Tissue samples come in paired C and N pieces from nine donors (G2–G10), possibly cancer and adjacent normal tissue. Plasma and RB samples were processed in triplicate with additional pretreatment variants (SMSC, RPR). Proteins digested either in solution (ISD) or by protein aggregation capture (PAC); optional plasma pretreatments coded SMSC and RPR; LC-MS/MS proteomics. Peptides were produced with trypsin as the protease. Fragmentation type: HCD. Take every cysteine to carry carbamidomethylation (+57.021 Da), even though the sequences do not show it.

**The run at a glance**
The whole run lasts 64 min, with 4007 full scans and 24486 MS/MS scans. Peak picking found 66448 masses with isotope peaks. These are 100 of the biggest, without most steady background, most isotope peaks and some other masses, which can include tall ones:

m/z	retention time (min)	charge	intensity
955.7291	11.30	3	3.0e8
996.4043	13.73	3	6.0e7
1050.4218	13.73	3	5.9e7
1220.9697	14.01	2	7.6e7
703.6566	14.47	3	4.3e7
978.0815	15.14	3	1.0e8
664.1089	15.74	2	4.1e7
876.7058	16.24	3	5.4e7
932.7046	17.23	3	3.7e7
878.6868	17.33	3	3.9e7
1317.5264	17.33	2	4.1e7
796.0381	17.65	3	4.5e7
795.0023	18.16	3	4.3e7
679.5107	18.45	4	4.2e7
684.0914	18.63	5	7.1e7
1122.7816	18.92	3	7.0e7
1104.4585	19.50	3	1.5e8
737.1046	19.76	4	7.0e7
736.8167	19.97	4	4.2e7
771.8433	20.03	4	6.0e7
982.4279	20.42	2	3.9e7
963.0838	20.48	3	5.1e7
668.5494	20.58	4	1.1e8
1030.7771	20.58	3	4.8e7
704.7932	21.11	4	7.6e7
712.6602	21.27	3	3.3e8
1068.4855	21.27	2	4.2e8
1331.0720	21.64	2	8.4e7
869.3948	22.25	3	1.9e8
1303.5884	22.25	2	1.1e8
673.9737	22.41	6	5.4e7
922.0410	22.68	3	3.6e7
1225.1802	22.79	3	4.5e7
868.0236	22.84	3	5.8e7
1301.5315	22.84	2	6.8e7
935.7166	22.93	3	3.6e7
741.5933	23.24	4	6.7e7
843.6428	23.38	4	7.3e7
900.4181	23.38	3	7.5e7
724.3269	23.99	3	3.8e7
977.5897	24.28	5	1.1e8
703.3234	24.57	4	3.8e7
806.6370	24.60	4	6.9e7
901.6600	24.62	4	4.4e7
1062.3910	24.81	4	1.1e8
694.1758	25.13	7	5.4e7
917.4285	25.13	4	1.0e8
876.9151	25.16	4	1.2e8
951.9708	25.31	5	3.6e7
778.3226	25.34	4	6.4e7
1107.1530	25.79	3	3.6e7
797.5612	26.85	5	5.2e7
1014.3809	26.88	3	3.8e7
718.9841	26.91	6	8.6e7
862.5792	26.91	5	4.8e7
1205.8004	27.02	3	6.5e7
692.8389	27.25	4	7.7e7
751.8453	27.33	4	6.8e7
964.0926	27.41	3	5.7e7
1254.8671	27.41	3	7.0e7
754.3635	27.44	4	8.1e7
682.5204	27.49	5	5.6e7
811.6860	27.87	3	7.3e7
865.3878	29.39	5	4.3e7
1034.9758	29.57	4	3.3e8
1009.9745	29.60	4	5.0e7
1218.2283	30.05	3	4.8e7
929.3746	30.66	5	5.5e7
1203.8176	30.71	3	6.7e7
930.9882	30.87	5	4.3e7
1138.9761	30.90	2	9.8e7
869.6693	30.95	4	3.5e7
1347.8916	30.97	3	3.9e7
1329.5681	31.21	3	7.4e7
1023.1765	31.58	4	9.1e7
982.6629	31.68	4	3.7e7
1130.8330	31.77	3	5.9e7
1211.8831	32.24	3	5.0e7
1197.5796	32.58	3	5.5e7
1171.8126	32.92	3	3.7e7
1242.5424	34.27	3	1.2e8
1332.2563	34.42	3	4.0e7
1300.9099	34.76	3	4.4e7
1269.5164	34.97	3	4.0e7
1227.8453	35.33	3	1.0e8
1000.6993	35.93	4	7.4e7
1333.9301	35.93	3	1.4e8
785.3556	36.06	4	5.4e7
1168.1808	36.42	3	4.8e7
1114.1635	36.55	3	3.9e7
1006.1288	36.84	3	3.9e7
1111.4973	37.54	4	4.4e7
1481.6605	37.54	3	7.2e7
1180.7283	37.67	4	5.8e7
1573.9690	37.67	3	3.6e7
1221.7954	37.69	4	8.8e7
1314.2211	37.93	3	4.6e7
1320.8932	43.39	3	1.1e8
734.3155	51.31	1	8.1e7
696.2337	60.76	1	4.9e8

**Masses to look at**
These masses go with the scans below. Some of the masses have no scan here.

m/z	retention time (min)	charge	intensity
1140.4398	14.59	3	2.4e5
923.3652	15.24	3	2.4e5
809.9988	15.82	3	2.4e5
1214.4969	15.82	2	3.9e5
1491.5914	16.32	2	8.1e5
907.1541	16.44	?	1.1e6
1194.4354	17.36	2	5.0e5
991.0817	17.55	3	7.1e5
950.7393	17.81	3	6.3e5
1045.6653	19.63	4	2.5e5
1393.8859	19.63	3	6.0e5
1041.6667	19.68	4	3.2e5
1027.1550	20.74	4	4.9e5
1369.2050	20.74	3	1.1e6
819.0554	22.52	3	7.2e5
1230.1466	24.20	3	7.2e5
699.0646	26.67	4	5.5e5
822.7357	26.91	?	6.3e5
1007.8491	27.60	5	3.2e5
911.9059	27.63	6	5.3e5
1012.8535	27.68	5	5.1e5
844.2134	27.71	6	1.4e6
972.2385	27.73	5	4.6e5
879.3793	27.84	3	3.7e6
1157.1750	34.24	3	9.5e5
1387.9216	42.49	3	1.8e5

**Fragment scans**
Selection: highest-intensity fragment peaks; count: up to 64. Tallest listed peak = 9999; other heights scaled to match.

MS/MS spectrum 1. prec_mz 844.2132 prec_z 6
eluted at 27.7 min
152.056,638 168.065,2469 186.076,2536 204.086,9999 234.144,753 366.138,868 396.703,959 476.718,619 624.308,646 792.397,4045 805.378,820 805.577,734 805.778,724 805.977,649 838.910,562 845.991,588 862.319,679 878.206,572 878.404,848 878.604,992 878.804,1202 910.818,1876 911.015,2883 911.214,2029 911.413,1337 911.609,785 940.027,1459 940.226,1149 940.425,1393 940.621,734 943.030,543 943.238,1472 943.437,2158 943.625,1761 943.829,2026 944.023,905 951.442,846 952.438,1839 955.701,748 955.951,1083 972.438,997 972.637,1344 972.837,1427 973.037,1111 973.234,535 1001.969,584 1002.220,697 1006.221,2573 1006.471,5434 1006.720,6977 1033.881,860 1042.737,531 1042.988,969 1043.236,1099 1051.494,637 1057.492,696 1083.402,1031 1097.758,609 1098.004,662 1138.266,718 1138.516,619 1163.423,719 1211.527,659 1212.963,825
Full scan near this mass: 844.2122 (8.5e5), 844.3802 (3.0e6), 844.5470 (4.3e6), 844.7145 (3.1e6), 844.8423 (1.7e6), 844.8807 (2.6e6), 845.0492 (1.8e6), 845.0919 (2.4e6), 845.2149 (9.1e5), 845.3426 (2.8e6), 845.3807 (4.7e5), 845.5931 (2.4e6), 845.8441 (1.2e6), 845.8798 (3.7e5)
Ion assignments: none made
ID: not identified

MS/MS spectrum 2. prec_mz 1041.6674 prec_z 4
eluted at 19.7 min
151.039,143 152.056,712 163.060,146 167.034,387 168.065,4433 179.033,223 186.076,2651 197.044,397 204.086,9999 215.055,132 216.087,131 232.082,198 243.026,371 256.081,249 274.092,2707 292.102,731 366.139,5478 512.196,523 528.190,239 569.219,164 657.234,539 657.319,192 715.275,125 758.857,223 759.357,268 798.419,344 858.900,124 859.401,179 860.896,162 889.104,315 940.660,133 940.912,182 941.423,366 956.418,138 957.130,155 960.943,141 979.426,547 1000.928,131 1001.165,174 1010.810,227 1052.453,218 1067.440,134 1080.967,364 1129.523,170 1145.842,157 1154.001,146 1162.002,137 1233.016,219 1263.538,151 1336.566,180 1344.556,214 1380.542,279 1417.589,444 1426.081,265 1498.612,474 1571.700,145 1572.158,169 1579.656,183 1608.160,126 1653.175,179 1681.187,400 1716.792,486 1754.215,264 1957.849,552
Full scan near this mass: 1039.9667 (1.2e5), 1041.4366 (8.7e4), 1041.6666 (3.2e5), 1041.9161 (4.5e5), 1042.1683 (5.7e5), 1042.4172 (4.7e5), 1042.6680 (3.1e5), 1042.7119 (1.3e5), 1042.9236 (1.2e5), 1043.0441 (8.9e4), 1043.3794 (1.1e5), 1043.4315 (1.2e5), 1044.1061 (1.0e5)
Ion assignments: none made
ID: no peptide assigned

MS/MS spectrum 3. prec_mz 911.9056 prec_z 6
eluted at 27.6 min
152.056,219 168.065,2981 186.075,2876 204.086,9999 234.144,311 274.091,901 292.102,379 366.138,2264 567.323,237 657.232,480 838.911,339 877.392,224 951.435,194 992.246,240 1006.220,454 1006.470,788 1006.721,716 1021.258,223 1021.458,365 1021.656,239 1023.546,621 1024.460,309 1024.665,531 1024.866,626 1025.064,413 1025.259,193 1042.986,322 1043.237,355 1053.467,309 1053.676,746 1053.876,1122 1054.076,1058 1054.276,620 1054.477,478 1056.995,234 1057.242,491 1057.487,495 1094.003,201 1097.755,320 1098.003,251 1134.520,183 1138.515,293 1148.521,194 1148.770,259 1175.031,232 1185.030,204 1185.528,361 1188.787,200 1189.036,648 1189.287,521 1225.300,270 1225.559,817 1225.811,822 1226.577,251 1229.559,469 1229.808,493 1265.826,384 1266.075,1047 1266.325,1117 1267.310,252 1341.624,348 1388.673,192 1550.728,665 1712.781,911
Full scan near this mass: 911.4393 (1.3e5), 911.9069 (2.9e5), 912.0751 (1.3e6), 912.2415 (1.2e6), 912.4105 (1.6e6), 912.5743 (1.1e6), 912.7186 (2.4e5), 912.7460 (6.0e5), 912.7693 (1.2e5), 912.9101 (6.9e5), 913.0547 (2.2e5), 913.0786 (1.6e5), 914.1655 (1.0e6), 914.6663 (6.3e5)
Ion assignments: none made
ID: unidentified

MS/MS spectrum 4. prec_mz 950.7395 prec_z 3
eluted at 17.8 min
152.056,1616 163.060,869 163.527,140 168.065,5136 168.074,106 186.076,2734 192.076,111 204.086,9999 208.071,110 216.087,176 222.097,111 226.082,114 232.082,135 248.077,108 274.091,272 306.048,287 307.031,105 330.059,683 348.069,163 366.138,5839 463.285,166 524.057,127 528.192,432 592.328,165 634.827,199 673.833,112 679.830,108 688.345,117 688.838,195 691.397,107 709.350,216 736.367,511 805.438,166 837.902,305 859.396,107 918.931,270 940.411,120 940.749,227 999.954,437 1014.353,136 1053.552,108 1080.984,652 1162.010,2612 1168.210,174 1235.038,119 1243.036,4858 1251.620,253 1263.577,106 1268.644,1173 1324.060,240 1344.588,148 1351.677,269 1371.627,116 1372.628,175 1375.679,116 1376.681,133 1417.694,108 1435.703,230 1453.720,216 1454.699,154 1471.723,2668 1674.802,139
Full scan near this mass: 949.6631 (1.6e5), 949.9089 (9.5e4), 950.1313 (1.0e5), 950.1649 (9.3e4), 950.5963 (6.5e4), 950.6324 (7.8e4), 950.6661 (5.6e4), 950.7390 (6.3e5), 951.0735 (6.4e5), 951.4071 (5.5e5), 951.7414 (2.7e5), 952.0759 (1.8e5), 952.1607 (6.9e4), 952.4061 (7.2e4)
Ion assignments:
463.29  y4
592.33  y5 +E
691.40  y6 +V
805.44  y7 +N
1053.55  y9 +TF
168.07  oxonium HexNAc-2H2O
186.08  oxonium HexNAc-H2O
204.09  oxonium HexNAc
366.14  oxonium HexHexNAc
528.19  oxonium Hex2HexNAc
634.83  Y0++
736.37  Y1++
837.90  Y2++
918.93  Y3++
999.95  Y4++
1080.98  Y5++
1268.64  Y0
1471.72  Y1
1674.80  Y2
ID: N[+1581.5551]TTFNVESTKK, probability 0.90

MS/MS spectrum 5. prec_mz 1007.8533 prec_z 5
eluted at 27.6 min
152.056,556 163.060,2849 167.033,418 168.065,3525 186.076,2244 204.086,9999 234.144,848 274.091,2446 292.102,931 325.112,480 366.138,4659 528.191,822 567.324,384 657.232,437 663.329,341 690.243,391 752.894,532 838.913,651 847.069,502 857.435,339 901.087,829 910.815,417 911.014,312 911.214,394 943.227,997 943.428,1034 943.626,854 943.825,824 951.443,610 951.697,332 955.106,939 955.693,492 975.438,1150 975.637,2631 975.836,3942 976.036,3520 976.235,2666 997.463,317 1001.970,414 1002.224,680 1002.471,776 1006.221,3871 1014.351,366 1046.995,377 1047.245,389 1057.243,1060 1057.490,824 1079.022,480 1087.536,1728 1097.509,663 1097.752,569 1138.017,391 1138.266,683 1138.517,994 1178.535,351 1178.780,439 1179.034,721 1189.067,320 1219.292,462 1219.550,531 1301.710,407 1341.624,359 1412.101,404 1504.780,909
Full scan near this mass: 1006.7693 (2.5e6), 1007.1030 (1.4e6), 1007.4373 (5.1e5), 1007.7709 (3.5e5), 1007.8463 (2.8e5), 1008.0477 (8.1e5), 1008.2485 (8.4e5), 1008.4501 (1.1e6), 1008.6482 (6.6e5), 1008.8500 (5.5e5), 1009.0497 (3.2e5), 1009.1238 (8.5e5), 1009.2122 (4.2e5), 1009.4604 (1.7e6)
Ion assignments: none made
ID: no peptide assigned

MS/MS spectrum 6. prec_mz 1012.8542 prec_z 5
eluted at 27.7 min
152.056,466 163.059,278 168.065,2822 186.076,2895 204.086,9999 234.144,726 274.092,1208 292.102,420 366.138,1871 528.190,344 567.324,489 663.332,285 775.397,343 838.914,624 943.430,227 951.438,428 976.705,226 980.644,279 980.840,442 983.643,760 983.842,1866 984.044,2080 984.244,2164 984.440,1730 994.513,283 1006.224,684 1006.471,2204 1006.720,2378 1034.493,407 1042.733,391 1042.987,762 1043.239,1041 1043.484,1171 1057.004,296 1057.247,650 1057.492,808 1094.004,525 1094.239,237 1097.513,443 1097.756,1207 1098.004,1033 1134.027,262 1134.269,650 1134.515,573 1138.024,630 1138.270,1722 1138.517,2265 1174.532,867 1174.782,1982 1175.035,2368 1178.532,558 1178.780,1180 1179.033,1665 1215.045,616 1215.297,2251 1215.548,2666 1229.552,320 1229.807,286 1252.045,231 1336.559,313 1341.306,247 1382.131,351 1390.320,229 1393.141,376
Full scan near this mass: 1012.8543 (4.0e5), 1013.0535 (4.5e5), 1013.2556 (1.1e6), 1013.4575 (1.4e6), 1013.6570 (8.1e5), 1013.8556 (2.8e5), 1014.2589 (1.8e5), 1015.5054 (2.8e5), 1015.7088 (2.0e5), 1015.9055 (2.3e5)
Ion assignments: none made
ID: none found

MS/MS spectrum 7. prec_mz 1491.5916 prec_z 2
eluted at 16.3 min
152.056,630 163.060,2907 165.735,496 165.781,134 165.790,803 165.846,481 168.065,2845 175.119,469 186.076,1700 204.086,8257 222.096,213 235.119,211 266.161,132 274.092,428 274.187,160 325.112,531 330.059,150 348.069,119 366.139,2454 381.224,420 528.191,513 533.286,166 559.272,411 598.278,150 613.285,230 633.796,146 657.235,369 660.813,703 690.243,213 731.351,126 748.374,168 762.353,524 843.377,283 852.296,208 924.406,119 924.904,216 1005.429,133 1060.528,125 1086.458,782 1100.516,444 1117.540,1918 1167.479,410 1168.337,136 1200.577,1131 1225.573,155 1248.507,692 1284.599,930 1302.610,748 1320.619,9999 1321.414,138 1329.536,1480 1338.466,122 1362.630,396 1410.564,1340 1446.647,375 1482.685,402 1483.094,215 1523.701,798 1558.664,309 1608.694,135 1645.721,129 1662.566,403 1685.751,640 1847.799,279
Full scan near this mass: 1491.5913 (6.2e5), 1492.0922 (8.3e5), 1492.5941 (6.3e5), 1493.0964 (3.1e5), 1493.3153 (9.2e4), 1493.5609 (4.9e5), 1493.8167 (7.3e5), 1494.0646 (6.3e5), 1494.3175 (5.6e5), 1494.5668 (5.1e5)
Ion assignments:
175.12  y1 +R
274.19  y2 +V
533.29  y4 +CV
748.37  y6 +NT
1060.53  y9 +PTN
731.35  y6-NH3
168.07  oxonium HexNAc-2H2O
186.08  oxonium HexNAc-H2O
204.09  oxonium HexNAc
366.14  oxonium HexHexNAc
528.19  oxonium Hex2HexNAc
559.27  Y0++
660.81  Y1++
762.35  Y2++
843.38  Y3++
924.41  Y4++
1005.43  Y5++
1117.54  Y0
1320.62  Y1
1523.70  Y2
1685.75  Y3
1847.80  Y4
924.90  Y4++ isotope
ID: GPTNNTCVVR with an N-glycan of composition HexNAc2Hex9 (+1864.634 Da) (unlocalised), probability 0.90

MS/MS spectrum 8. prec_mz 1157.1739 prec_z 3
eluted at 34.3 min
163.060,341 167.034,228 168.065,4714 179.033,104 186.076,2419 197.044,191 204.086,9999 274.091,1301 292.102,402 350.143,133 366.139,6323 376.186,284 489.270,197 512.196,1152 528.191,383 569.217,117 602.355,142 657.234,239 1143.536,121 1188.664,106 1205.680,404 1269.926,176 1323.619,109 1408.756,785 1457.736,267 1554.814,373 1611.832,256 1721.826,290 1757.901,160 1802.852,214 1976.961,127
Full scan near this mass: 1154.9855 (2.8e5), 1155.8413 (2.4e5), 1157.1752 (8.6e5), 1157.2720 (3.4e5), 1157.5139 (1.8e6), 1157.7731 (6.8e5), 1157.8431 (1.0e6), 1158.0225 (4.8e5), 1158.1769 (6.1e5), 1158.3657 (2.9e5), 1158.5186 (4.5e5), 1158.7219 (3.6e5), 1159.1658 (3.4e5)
Ion assignments:
376.19  b3 +LDF
489.27  b4 +I
602.36  b5 +I
168.07  oxonium HexNAc-2H2O
186.08  oxonium HexNAc-H2O
204.09  oxonium HexNAc
274.09  oxonium NeuAc-H2O
292.10  oxonium NeuAc
366.14  oxonium HexHexNAc
512.20  oxonium HexHexNAcFuc
528.19  oxonium Hex2HexNAc
657.23  oxonium HexHexNAcNeuAc
1205.68  Y0
1408.76  Y1
1554.81  Y1+Fuc
1611.83  Y2
1757.90  Y2+Fuc
ID: LDFIILN[+2262.8143]ETK via the M+1 peak, probability 0.90

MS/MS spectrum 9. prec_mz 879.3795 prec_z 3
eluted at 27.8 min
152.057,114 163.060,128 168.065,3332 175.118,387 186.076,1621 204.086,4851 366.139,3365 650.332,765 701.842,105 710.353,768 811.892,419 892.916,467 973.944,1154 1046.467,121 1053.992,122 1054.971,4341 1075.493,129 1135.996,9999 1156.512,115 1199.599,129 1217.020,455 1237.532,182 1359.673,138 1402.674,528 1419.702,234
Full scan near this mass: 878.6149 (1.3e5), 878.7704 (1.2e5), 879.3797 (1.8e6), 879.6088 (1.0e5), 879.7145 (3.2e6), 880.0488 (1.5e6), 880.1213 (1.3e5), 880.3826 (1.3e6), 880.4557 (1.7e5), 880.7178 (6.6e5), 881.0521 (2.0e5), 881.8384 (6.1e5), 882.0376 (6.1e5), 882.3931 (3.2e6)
Ion assignments: none made
ID: none found

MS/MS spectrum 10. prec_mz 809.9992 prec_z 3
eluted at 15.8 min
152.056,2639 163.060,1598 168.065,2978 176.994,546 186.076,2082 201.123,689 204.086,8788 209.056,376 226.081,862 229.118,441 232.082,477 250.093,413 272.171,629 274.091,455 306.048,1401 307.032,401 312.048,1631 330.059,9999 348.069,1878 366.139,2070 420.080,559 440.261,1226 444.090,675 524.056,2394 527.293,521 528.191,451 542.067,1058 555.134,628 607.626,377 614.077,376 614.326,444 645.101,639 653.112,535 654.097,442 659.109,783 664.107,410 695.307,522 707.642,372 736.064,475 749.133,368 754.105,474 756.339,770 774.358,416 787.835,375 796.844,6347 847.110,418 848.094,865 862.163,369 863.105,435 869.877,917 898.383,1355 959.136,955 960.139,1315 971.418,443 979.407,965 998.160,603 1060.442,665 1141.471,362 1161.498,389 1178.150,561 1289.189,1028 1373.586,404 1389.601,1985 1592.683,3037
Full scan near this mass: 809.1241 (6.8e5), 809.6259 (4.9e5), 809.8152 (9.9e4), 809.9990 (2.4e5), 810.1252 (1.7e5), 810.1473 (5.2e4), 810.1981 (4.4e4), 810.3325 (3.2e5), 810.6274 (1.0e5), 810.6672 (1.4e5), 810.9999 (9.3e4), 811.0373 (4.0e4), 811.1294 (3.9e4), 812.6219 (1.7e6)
Ion assignments:
272.17  y2 +PR
440.26  y4 +PA
527.29  y5 +S
614.33  y6 +S
774.36  y7 +C
1161.50  y11
229.12  b2 +VE
756.34  y7-H2O
201.12  a2
168.07  oxonium HexNAc-2H2O
186.08  oxonium HexNAc-H2O
204.09  oxonium HexNAc
366.14  oxonium HexHexNAc
528.19  oxonium Hex2HexNAc
695.31  Y0++
796.84  Y1++
869.88  Y1+Fuc++
898.38  Y2++
971.42  Y2+Fuc++
979.41  Y3++
1060.44  Y4++
1141.47  Y5++
1389.60  Y0
1592.68  Y1
ID: VESGEN[+1038.3751]CSSPAPR, probability 0.90

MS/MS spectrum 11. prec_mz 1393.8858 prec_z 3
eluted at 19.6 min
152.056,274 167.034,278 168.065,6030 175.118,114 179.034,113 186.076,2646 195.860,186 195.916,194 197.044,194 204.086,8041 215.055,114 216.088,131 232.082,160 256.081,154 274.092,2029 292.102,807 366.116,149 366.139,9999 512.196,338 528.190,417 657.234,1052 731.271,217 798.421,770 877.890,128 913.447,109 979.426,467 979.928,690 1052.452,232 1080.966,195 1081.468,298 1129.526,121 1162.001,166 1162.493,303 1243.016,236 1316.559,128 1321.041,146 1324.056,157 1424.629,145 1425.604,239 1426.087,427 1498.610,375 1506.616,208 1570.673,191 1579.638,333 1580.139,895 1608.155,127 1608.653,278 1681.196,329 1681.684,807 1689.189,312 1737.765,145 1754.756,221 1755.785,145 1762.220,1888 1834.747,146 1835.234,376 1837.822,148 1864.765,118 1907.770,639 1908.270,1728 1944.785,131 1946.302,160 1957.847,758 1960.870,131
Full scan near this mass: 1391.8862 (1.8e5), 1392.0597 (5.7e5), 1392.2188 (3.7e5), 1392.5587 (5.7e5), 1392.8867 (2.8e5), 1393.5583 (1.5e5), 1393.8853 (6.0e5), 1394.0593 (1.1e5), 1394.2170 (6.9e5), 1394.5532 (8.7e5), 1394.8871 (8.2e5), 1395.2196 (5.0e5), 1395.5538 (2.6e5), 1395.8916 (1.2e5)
Ion assignments:
175.12  y1 +R
798.42  y7
913.45  y8 +D
1129.53  y10 +SE
168.07  oxonium HexNAc-2H2O
186.08  oxonium HexNAc-H2O
204.09  oxonium HexNAc
274.09  oxonium NeuAc-H2O
292.10  oxonium NeuAc
366.14  oxonium HexHexNAc
512.20  oxonium HexHexNAcFuc
528.19  oxonium Hex2HexNAc
657.23  oxonium HexHexNAcNeuAc
877.89  Y0++
979.43  Y1++
1052.45  Y1+Fuc++
1080.97  Y2++
1162.00  Y3++
1243.02  Y4++
1324.06  Y5++
1754.76  Y0
1957.85  Y1
979.93  Y1++ isotope
1081.47  Y2++ isotope
1162.49  Y3++ isotope
ID: GYYN[+2424.8671]QSEDGSHTLQR, probability 0.90

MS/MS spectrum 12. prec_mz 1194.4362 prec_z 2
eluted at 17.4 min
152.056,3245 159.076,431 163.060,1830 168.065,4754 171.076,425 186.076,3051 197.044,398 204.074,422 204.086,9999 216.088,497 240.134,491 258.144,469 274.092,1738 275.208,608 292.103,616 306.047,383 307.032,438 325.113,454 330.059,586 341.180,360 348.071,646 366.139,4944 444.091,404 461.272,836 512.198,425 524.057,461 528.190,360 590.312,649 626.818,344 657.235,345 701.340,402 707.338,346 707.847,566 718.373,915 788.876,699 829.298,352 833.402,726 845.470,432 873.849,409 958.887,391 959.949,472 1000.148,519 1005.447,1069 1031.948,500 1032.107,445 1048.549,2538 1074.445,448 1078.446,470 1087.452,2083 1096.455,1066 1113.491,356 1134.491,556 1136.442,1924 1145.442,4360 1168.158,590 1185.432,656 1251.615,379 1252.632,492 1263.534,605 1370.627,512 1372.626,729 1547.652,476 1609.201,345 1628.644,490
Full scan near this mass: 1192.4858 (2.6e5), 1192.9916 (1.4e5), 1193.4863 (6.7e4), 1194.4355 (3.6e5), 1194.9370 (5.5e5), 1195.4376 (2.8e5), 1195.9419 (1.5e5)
Ion assignments:
275.21  y2 +KK
461.27  y4 +GE
590.31  y5 +E
718.37  y6 +Q
833.40  y7 +D
1005.45  y9 +GD
1134.49  y10 +E
1263.53  y11 +E
159.08  b2 +TG
258.14  b3 +V
829.30  b8
701.34  y6-NH3
240.13  b3-H2O
341.18  b4-H2O
1145.44  parent-H3PO4++
1185.43  parent-H2O++
ID: TGVTS[+79.9663]TSDS[+79.9663]EEEGDDQEGEKK, probability 0.30; TGVT[+79.9663]STSDS[+79.9663]EEEGDDQEGEKK, probability 0.30; TGVTSTS[+79.9663]DS[+79.9663]EEEGDDQEGEKK, probability 0.15; TGVTST[+79.9663]SDS[+79.9663]EEEGDDQEGEKK, probability 0.10

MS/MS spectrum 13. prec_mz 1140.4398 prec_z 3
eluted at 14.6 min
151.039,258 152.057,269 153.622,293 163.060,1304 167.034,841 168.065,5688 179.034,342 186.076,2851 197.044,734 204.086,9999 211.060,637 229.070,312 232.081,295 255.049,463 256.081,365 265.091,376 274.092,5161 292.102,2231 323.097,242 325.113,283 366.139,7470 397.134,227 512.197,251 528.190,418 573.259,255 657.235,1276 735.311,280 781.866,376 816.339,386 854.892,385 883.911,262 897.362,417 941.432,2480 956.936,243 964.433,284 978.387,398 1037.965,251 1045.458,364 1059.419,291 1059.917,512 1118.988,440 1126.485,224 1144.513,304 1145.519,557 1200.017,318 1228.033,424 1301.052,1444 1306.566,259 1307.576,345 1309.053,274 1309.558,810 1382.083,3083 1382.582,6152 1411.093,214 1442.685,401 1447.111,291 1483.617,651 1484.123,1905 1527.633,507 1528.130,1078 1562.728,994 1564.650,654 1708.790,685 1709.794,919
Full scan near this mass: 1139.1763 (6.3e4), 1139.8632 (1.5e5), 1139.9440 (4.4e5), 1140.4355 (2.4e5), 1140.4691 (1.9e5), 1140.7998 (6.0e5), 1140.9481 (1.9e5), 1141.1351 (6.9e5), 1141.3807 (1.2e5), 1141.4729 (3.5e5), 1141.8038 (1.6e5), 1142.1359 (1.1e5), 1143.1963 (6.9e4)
Ion assignments: none made
ID: unidentified

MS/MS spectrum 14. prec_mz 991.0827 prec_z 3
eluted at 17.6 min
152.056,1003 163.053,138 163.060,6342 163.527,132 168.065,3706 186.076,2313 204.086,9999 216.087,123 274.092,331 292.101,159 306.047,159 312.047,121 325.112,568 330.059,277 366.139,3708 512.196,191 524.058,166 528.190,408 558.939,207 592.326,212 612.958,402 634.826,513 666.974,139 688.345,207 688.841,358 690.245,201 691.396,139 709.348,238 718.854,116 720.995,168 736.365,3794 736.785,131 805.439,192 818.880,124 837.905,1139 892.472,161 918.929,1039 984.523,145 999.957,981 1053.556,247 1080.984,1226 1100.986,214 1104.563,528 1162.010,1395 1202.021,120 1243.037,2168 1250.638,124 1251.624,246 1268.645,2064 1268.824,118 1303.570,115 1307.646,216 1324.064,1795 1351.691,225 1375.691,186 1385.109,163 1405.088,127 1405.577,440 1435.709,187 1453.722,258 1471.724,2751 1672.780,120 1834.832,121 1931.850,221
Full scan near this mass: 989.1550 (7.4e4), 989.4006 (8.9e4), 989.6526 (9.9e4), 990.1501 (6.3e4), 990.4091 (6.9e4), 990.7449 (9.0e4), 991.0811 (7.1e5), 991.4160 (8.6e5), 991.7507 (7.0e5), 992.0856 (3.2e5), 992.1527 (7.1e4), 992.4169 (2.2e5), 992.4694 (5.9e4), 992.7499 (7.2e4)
Ion assignments:
592.33  y5
691.40  y6 +V
805.44  y7 +N
1053.56  y9 +TF
168.07  oxonium HexNAc-2H2O
186.08  oxonium HexNAc-H2O
204.09  oxonium HexNAc
366.14  oxonium HexHexNAc
528.19  oxonium Hex2HexNAc
558.94  Y2+++
612.96  Y3+++
634.83  Y0++
666.97  Y4+++
721.00  Y5+++
736.37  Y1++
837.91  Y2++
918.93  Y3++
999.96  Y4++
1080.98  Y5++
1268.65  Y0
1471.72  Y1
ID: NTTFNVESTKK plus an N-glycan near 1703 Da; its composition is open, probability 0.90

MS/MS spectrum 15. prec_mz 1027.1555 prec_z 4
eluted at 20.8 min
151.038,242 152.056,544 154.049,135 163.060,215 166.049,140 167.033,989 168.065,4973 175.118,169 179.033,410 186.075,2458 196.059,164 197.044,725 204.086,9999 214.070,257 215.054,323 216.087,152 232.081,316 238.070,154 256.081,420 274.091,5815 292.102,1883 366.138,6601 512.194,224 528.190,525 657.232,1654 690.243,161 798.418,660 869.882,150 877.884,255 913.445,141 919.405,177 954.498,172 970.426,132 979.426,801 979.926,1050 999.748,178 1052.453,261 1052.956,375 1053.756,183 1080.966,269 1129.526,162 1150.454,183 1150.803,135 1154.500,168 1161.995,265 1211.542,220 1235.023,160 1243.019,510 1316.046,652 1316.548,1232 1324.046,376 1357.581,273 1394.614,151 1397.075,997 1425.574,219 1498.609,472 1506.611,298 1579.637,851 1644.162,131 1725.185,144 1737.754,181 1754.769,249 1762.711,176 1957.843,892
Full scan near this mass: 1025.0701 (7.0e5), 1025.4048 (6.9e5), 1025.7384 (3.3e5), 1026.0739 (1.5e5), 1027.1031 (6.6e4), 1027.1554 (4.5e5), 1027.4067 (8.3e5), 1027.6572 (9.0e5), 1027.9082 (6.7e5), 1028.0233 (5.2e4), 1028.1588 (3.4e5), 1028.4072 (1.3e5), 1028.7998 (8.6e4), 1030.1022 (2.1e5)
Ion assignments:
175.12  y1 +R
798.42  y7
913.45  y8 +D
1129.53  y10 +SE
168.07  oxonium HexNAc-2H2O
186.08  oxonium HexNAc-H2O
204.09  oxonium HexNAc
274.09  oxonium NeuAc-H2O
292.10  oxonium NeuAc
366.14  oxonium HexHexNAc
512.19  oxonium HexHexNAcFuc
528.19  oxonium Hex2HexNAc
657.23  oxonium HexHexNAcNeuAc
877.88  Y0++
979.43  Y1++
1052.45  Y1+Fuc++
1080.97  Y2++
1162.00  Y3++
1243.02  Y4++
1324.05  Y5++
1754.77  Y0
1957.84  Y1
979.93  Y1++ isotope
1052.96  Y1+Fuc++ isotope
ID: GYYN[+2350.8304]QSEDGSHTLQR, probability 0.90

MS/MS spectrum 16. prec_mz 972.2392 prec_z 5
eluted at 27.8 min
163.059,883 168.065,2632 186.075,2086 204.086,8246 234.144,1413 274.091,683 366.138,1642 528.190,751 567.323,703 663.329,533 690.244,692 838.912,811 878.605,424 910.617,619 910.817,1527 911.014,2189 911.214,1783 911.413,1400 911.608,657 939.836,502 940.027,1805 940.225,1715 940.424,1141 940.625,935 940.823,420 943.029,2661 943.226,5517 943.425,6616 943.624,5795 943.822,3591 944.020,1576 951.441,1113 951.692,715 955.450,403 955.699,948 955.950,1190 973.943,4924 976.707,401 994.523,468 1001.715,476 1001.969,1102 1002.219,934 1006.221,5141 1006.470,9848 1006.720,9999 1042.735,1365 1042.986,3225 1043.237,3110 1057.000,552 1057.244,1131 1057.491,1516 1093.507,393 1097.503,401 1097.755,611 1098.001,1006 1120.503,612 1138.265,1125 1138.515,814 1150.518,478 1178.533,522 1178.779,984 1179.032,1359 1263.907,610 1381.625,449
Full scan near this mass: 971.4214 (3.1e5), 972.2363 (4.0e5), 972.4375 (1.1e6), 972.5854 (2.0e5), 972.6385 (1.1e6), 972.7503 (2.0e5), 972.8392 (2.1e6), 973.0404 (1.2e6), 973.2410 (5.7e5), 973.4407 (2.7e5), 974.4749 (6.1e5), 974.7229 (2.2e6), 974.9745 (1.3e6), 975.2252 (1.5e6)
Ion assignments: none made
ID: no peptide assigned

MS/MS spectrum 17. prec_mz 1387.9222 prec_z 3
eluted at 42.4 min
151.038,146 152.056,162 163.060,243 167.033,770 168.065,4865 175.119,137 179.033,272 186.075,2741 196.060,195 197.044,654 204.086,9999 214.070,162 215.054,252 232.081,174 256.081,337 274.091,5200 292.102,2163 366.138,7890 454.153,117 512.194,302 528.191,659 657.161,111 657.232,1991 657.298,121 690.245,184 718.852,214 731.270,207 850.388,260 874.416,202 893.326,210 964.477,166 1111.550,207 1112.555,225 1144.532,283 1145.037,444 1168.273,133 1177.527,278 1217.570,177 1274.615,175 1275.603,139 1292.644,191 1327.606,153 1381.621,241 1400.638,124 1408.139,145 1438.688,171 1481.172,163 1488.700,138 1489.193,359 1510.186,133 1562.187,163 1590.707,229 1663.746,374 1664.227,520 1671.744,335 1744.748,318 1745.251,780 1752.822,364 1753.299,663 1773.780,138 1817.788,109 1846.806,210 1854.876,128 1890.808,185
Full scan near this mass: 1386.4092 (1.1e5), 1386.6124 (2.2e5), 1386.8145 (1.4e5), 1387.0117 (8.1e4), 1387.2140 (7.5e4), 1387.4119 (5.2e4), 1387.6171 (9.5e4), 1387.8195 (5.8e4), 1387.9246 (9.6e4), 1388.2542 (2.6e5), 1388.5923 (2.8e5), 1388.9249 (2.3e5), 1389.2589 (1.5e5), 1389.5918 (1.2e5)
Ion assignments:
175.12  y1 +R
964.48  b9
1111.55  b10 +F
1438.69  b13 +PTE
168.07  oxonium HexNAc-2H2O
186.08  oxonium HexNAc-H2O
204.09  oxonium HexNAc
366.14  oxonium HexHexNAc
512.19  oxonium HexHexNAcFuc
528.19  oxonium Hex2HexNAc
1144.53  Y1++
1217.57  Y1+Fuc++
1408.14  Y4++
1112.56  b10 isotope
1145.04  Y1++ isotope
ID: LDAFFALEGFPTEPNSSSR with an N-glycan of about 2077 Da, composition not settled, probability 0.90

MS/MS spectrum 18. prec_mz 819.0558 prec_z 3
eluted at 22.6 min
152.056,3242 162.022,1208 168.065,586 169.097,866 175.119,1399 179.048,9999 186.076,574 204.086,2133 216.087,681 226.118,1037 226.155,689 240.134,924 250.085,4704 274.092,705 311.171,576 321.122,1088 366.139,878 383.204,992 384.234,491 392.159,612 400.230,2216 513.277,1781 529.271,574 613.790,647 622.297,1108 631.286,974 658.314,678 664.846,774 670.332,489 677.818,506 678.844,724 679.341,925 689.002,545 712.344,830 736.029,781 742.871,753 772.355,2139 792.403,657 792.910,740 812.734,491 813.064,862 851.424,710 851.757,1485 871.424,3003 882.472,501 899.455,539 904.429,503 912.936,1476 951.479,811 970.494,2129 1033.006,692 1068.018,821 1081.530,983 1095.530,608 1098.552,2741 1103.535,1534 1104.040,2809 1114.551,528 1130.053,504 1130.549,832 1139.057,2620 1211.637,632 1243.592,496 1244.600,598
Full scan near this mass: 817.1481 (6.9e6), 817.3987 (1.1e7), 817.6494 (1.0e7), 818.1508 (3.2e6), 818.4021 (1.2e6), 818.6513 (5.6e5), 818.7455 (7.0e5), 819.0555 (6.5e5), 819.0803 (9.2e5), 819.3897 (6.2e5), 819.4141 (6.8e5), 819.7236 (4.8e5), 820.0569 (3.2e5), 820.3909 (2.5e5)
Ion assignments:
179.05  y1 +C
250.09  y2 +A
321.12  y3 +A
392.16  y4 +A
631.29  y7 +PAA
912.94  b18++
1068.02  b22++
1103.54  b23++ +A
1139.06  b24++ +A
1081.53  b11-H2O
904.43  b18-NH3++
1130.05  b24-H2O++
1130.55  b24-NH3++
240.13  int PAA
311.17  int PAAA
1104.04  b23++ isotope
ID: GSSPQNTTTPKPSVEGQQPAAAAAC, probability 0.90

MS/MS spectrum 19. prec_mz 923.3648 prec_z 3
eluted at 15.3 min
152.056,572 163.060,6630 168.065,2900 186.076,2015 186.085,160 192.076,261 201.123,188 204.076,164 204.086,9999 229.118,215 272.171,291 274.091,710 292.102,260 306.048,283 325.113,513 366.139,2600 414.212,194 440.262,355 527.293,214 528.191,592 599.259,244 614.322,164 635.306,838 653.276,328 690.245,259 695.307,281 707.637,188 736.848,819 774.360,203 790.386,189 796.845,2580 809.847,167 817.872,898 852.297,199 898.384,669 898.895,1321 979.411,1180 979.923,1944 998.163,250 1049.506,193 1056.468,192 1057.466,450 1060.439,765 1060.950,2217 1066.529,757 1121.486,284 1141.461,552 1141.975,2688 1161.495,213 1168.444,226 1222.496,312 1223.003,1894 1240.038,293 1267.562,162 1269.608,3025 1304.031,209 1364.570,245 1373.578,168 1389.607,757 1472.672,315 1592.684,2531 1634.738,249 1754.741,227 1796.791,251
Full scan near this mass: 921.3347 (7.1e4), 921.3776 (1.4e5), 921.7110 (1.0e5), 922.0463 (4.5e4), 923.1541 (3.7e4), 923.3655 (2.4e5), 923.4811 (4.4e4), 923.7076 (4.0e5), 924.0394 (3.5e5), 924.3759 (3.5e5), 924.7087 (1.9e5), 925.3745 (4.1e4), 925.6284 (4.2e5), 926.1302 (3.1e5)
Ion assignments:
272.17  y2 +PR
440.26  y4 +PA
527.29  y5 +S
614.32  y6 +S
774.36  y7 +C
1161.50  y11
229.12  b2 +VE
201.12  a2
168.07  oxonium HexNAc-2H2O
186.08  oxonium HexNAc-H2O
204.09  oxonium HexNAc
366.14  oxonium HexHexNAc
528.19  oxonium Hex2HexNAc
599.26  Y2+++
653.28  Y3+++
695.31  Y0++
796.85  Y1++
898.38  Y2++
979.41  Y3++
1060.44  Y4++
1141.46  Y5++
1389.61  Y0
1592.68  Y1
ID: VESGENCSSPAPR plus an N-glycan near 1378 Da; its composition is open, probability 0.90

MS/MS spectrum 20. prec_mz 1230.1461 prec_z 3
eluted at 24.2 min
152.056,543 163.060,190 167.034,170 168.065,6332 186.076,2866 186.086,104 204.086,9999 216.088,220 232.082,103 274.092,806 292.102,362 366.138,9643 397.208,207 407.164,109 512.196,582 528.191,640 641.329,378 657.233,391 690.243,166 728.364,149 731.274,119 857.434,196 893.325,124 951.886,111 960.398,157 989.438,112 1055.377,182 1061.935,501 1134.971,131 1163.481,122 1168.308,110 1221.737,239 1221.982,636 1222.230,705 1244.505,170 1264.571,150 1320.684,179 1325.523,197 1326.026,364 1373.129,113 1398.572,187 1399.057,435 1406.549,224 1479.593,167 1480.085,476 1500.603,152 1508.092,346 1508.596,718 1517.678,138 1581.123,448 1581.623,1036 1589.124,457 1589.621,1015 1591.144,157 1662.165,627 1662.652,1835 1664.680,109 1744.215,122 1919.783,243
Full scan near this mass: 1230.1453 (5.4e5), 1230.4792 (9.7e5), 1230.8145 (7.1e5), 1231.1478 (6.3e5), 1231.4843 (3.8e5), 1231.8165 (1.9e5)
Ion assignments:
397.21  y3 +SYK
641.33  y5 +PF
728.36  y6 +S
989.44  y8 +CT
168.07  oxonium HexNAc-2H2O
186.08  oxonium HexNAc-H2O
204.09  oxonium HexNAc
366.14  oxonium HexHexNAc
512.20  oxonium HexHexNAcFuc
528.19  oxonium Hex2HexNAc
960.40  Y0++
1061.94  Y1++
1134.97  Y1+Fuc++
1163.48  Y2++
1244.51  Y3++
1325.52  Y4++
1406.55  Y5++
1919.78  Y0
1326.03  Y4++ isotope
ID: NPCTSEQNCTSPFSYK carrying about 1769 Da of N-glycan of unsettled composition, probability 0.90

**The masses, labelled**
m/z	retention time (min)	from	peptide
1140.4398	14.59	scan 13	unknown
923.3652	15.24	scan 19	VESGENCSSPAPR carrying about 1378 Da of N-glycan of unsettled composition
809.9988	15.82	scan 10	VESGEN[+1038.3751]CSSPAPR
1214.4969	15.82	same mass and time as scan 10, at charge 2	VESGEN[+1038.3751]CSSPAPR
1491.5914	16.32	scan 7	GPTNNTCVVR and an N-glycan of composition HexNAc2Hex9 (+1864.634 Da), position not fixed by the fragments
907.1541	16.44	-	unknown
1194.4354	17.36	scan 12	TGVTS[+79.9663]TSDS[+79.9663]EEEGDDQEGEKK (site uncertain)
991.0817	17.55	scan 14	NTTFNVESTKK, glycosylated (about 1703 Da of glycan, composition uncertain)
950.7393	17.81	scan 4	N[+1581.5551]TTFNVESTKK
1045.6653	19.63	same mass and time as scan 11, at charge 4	GYYN[+2424.8671]QSEDGSHTLQR
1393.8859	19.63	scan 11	GYYN[+2424.8671]QSEDGSHTLQR
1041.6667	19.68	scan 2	unknown
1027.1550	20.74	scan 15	GYYN[+2350.8304]QSEDGSHTLQR
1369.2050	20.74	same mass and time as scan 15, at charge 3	GYYN[+2350.8304]QSEDGSHTLQR
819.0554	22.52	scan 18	GSSPQNTTTPKPSVEGQQPAAAAAC
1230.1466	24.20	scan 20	NPCTSEQNCTSPFSYK with an N-glycan of about 1769 Da, composition not settled
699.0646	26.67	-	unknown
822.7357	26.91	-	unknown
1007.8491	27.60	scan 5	unknown
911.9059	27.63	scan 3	unknown
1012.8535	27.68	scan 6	unknown
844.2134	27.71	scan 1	unknown
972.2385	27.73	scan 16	unknown
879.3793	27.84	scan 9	unknown
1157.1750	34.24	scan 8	LDFIILN[+2262.8143]ETK via the M+1 peak
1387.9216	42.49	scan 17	LDAFFALEGFPTEPNSSSR plus an N-glycan near 2077 Da; its composition is open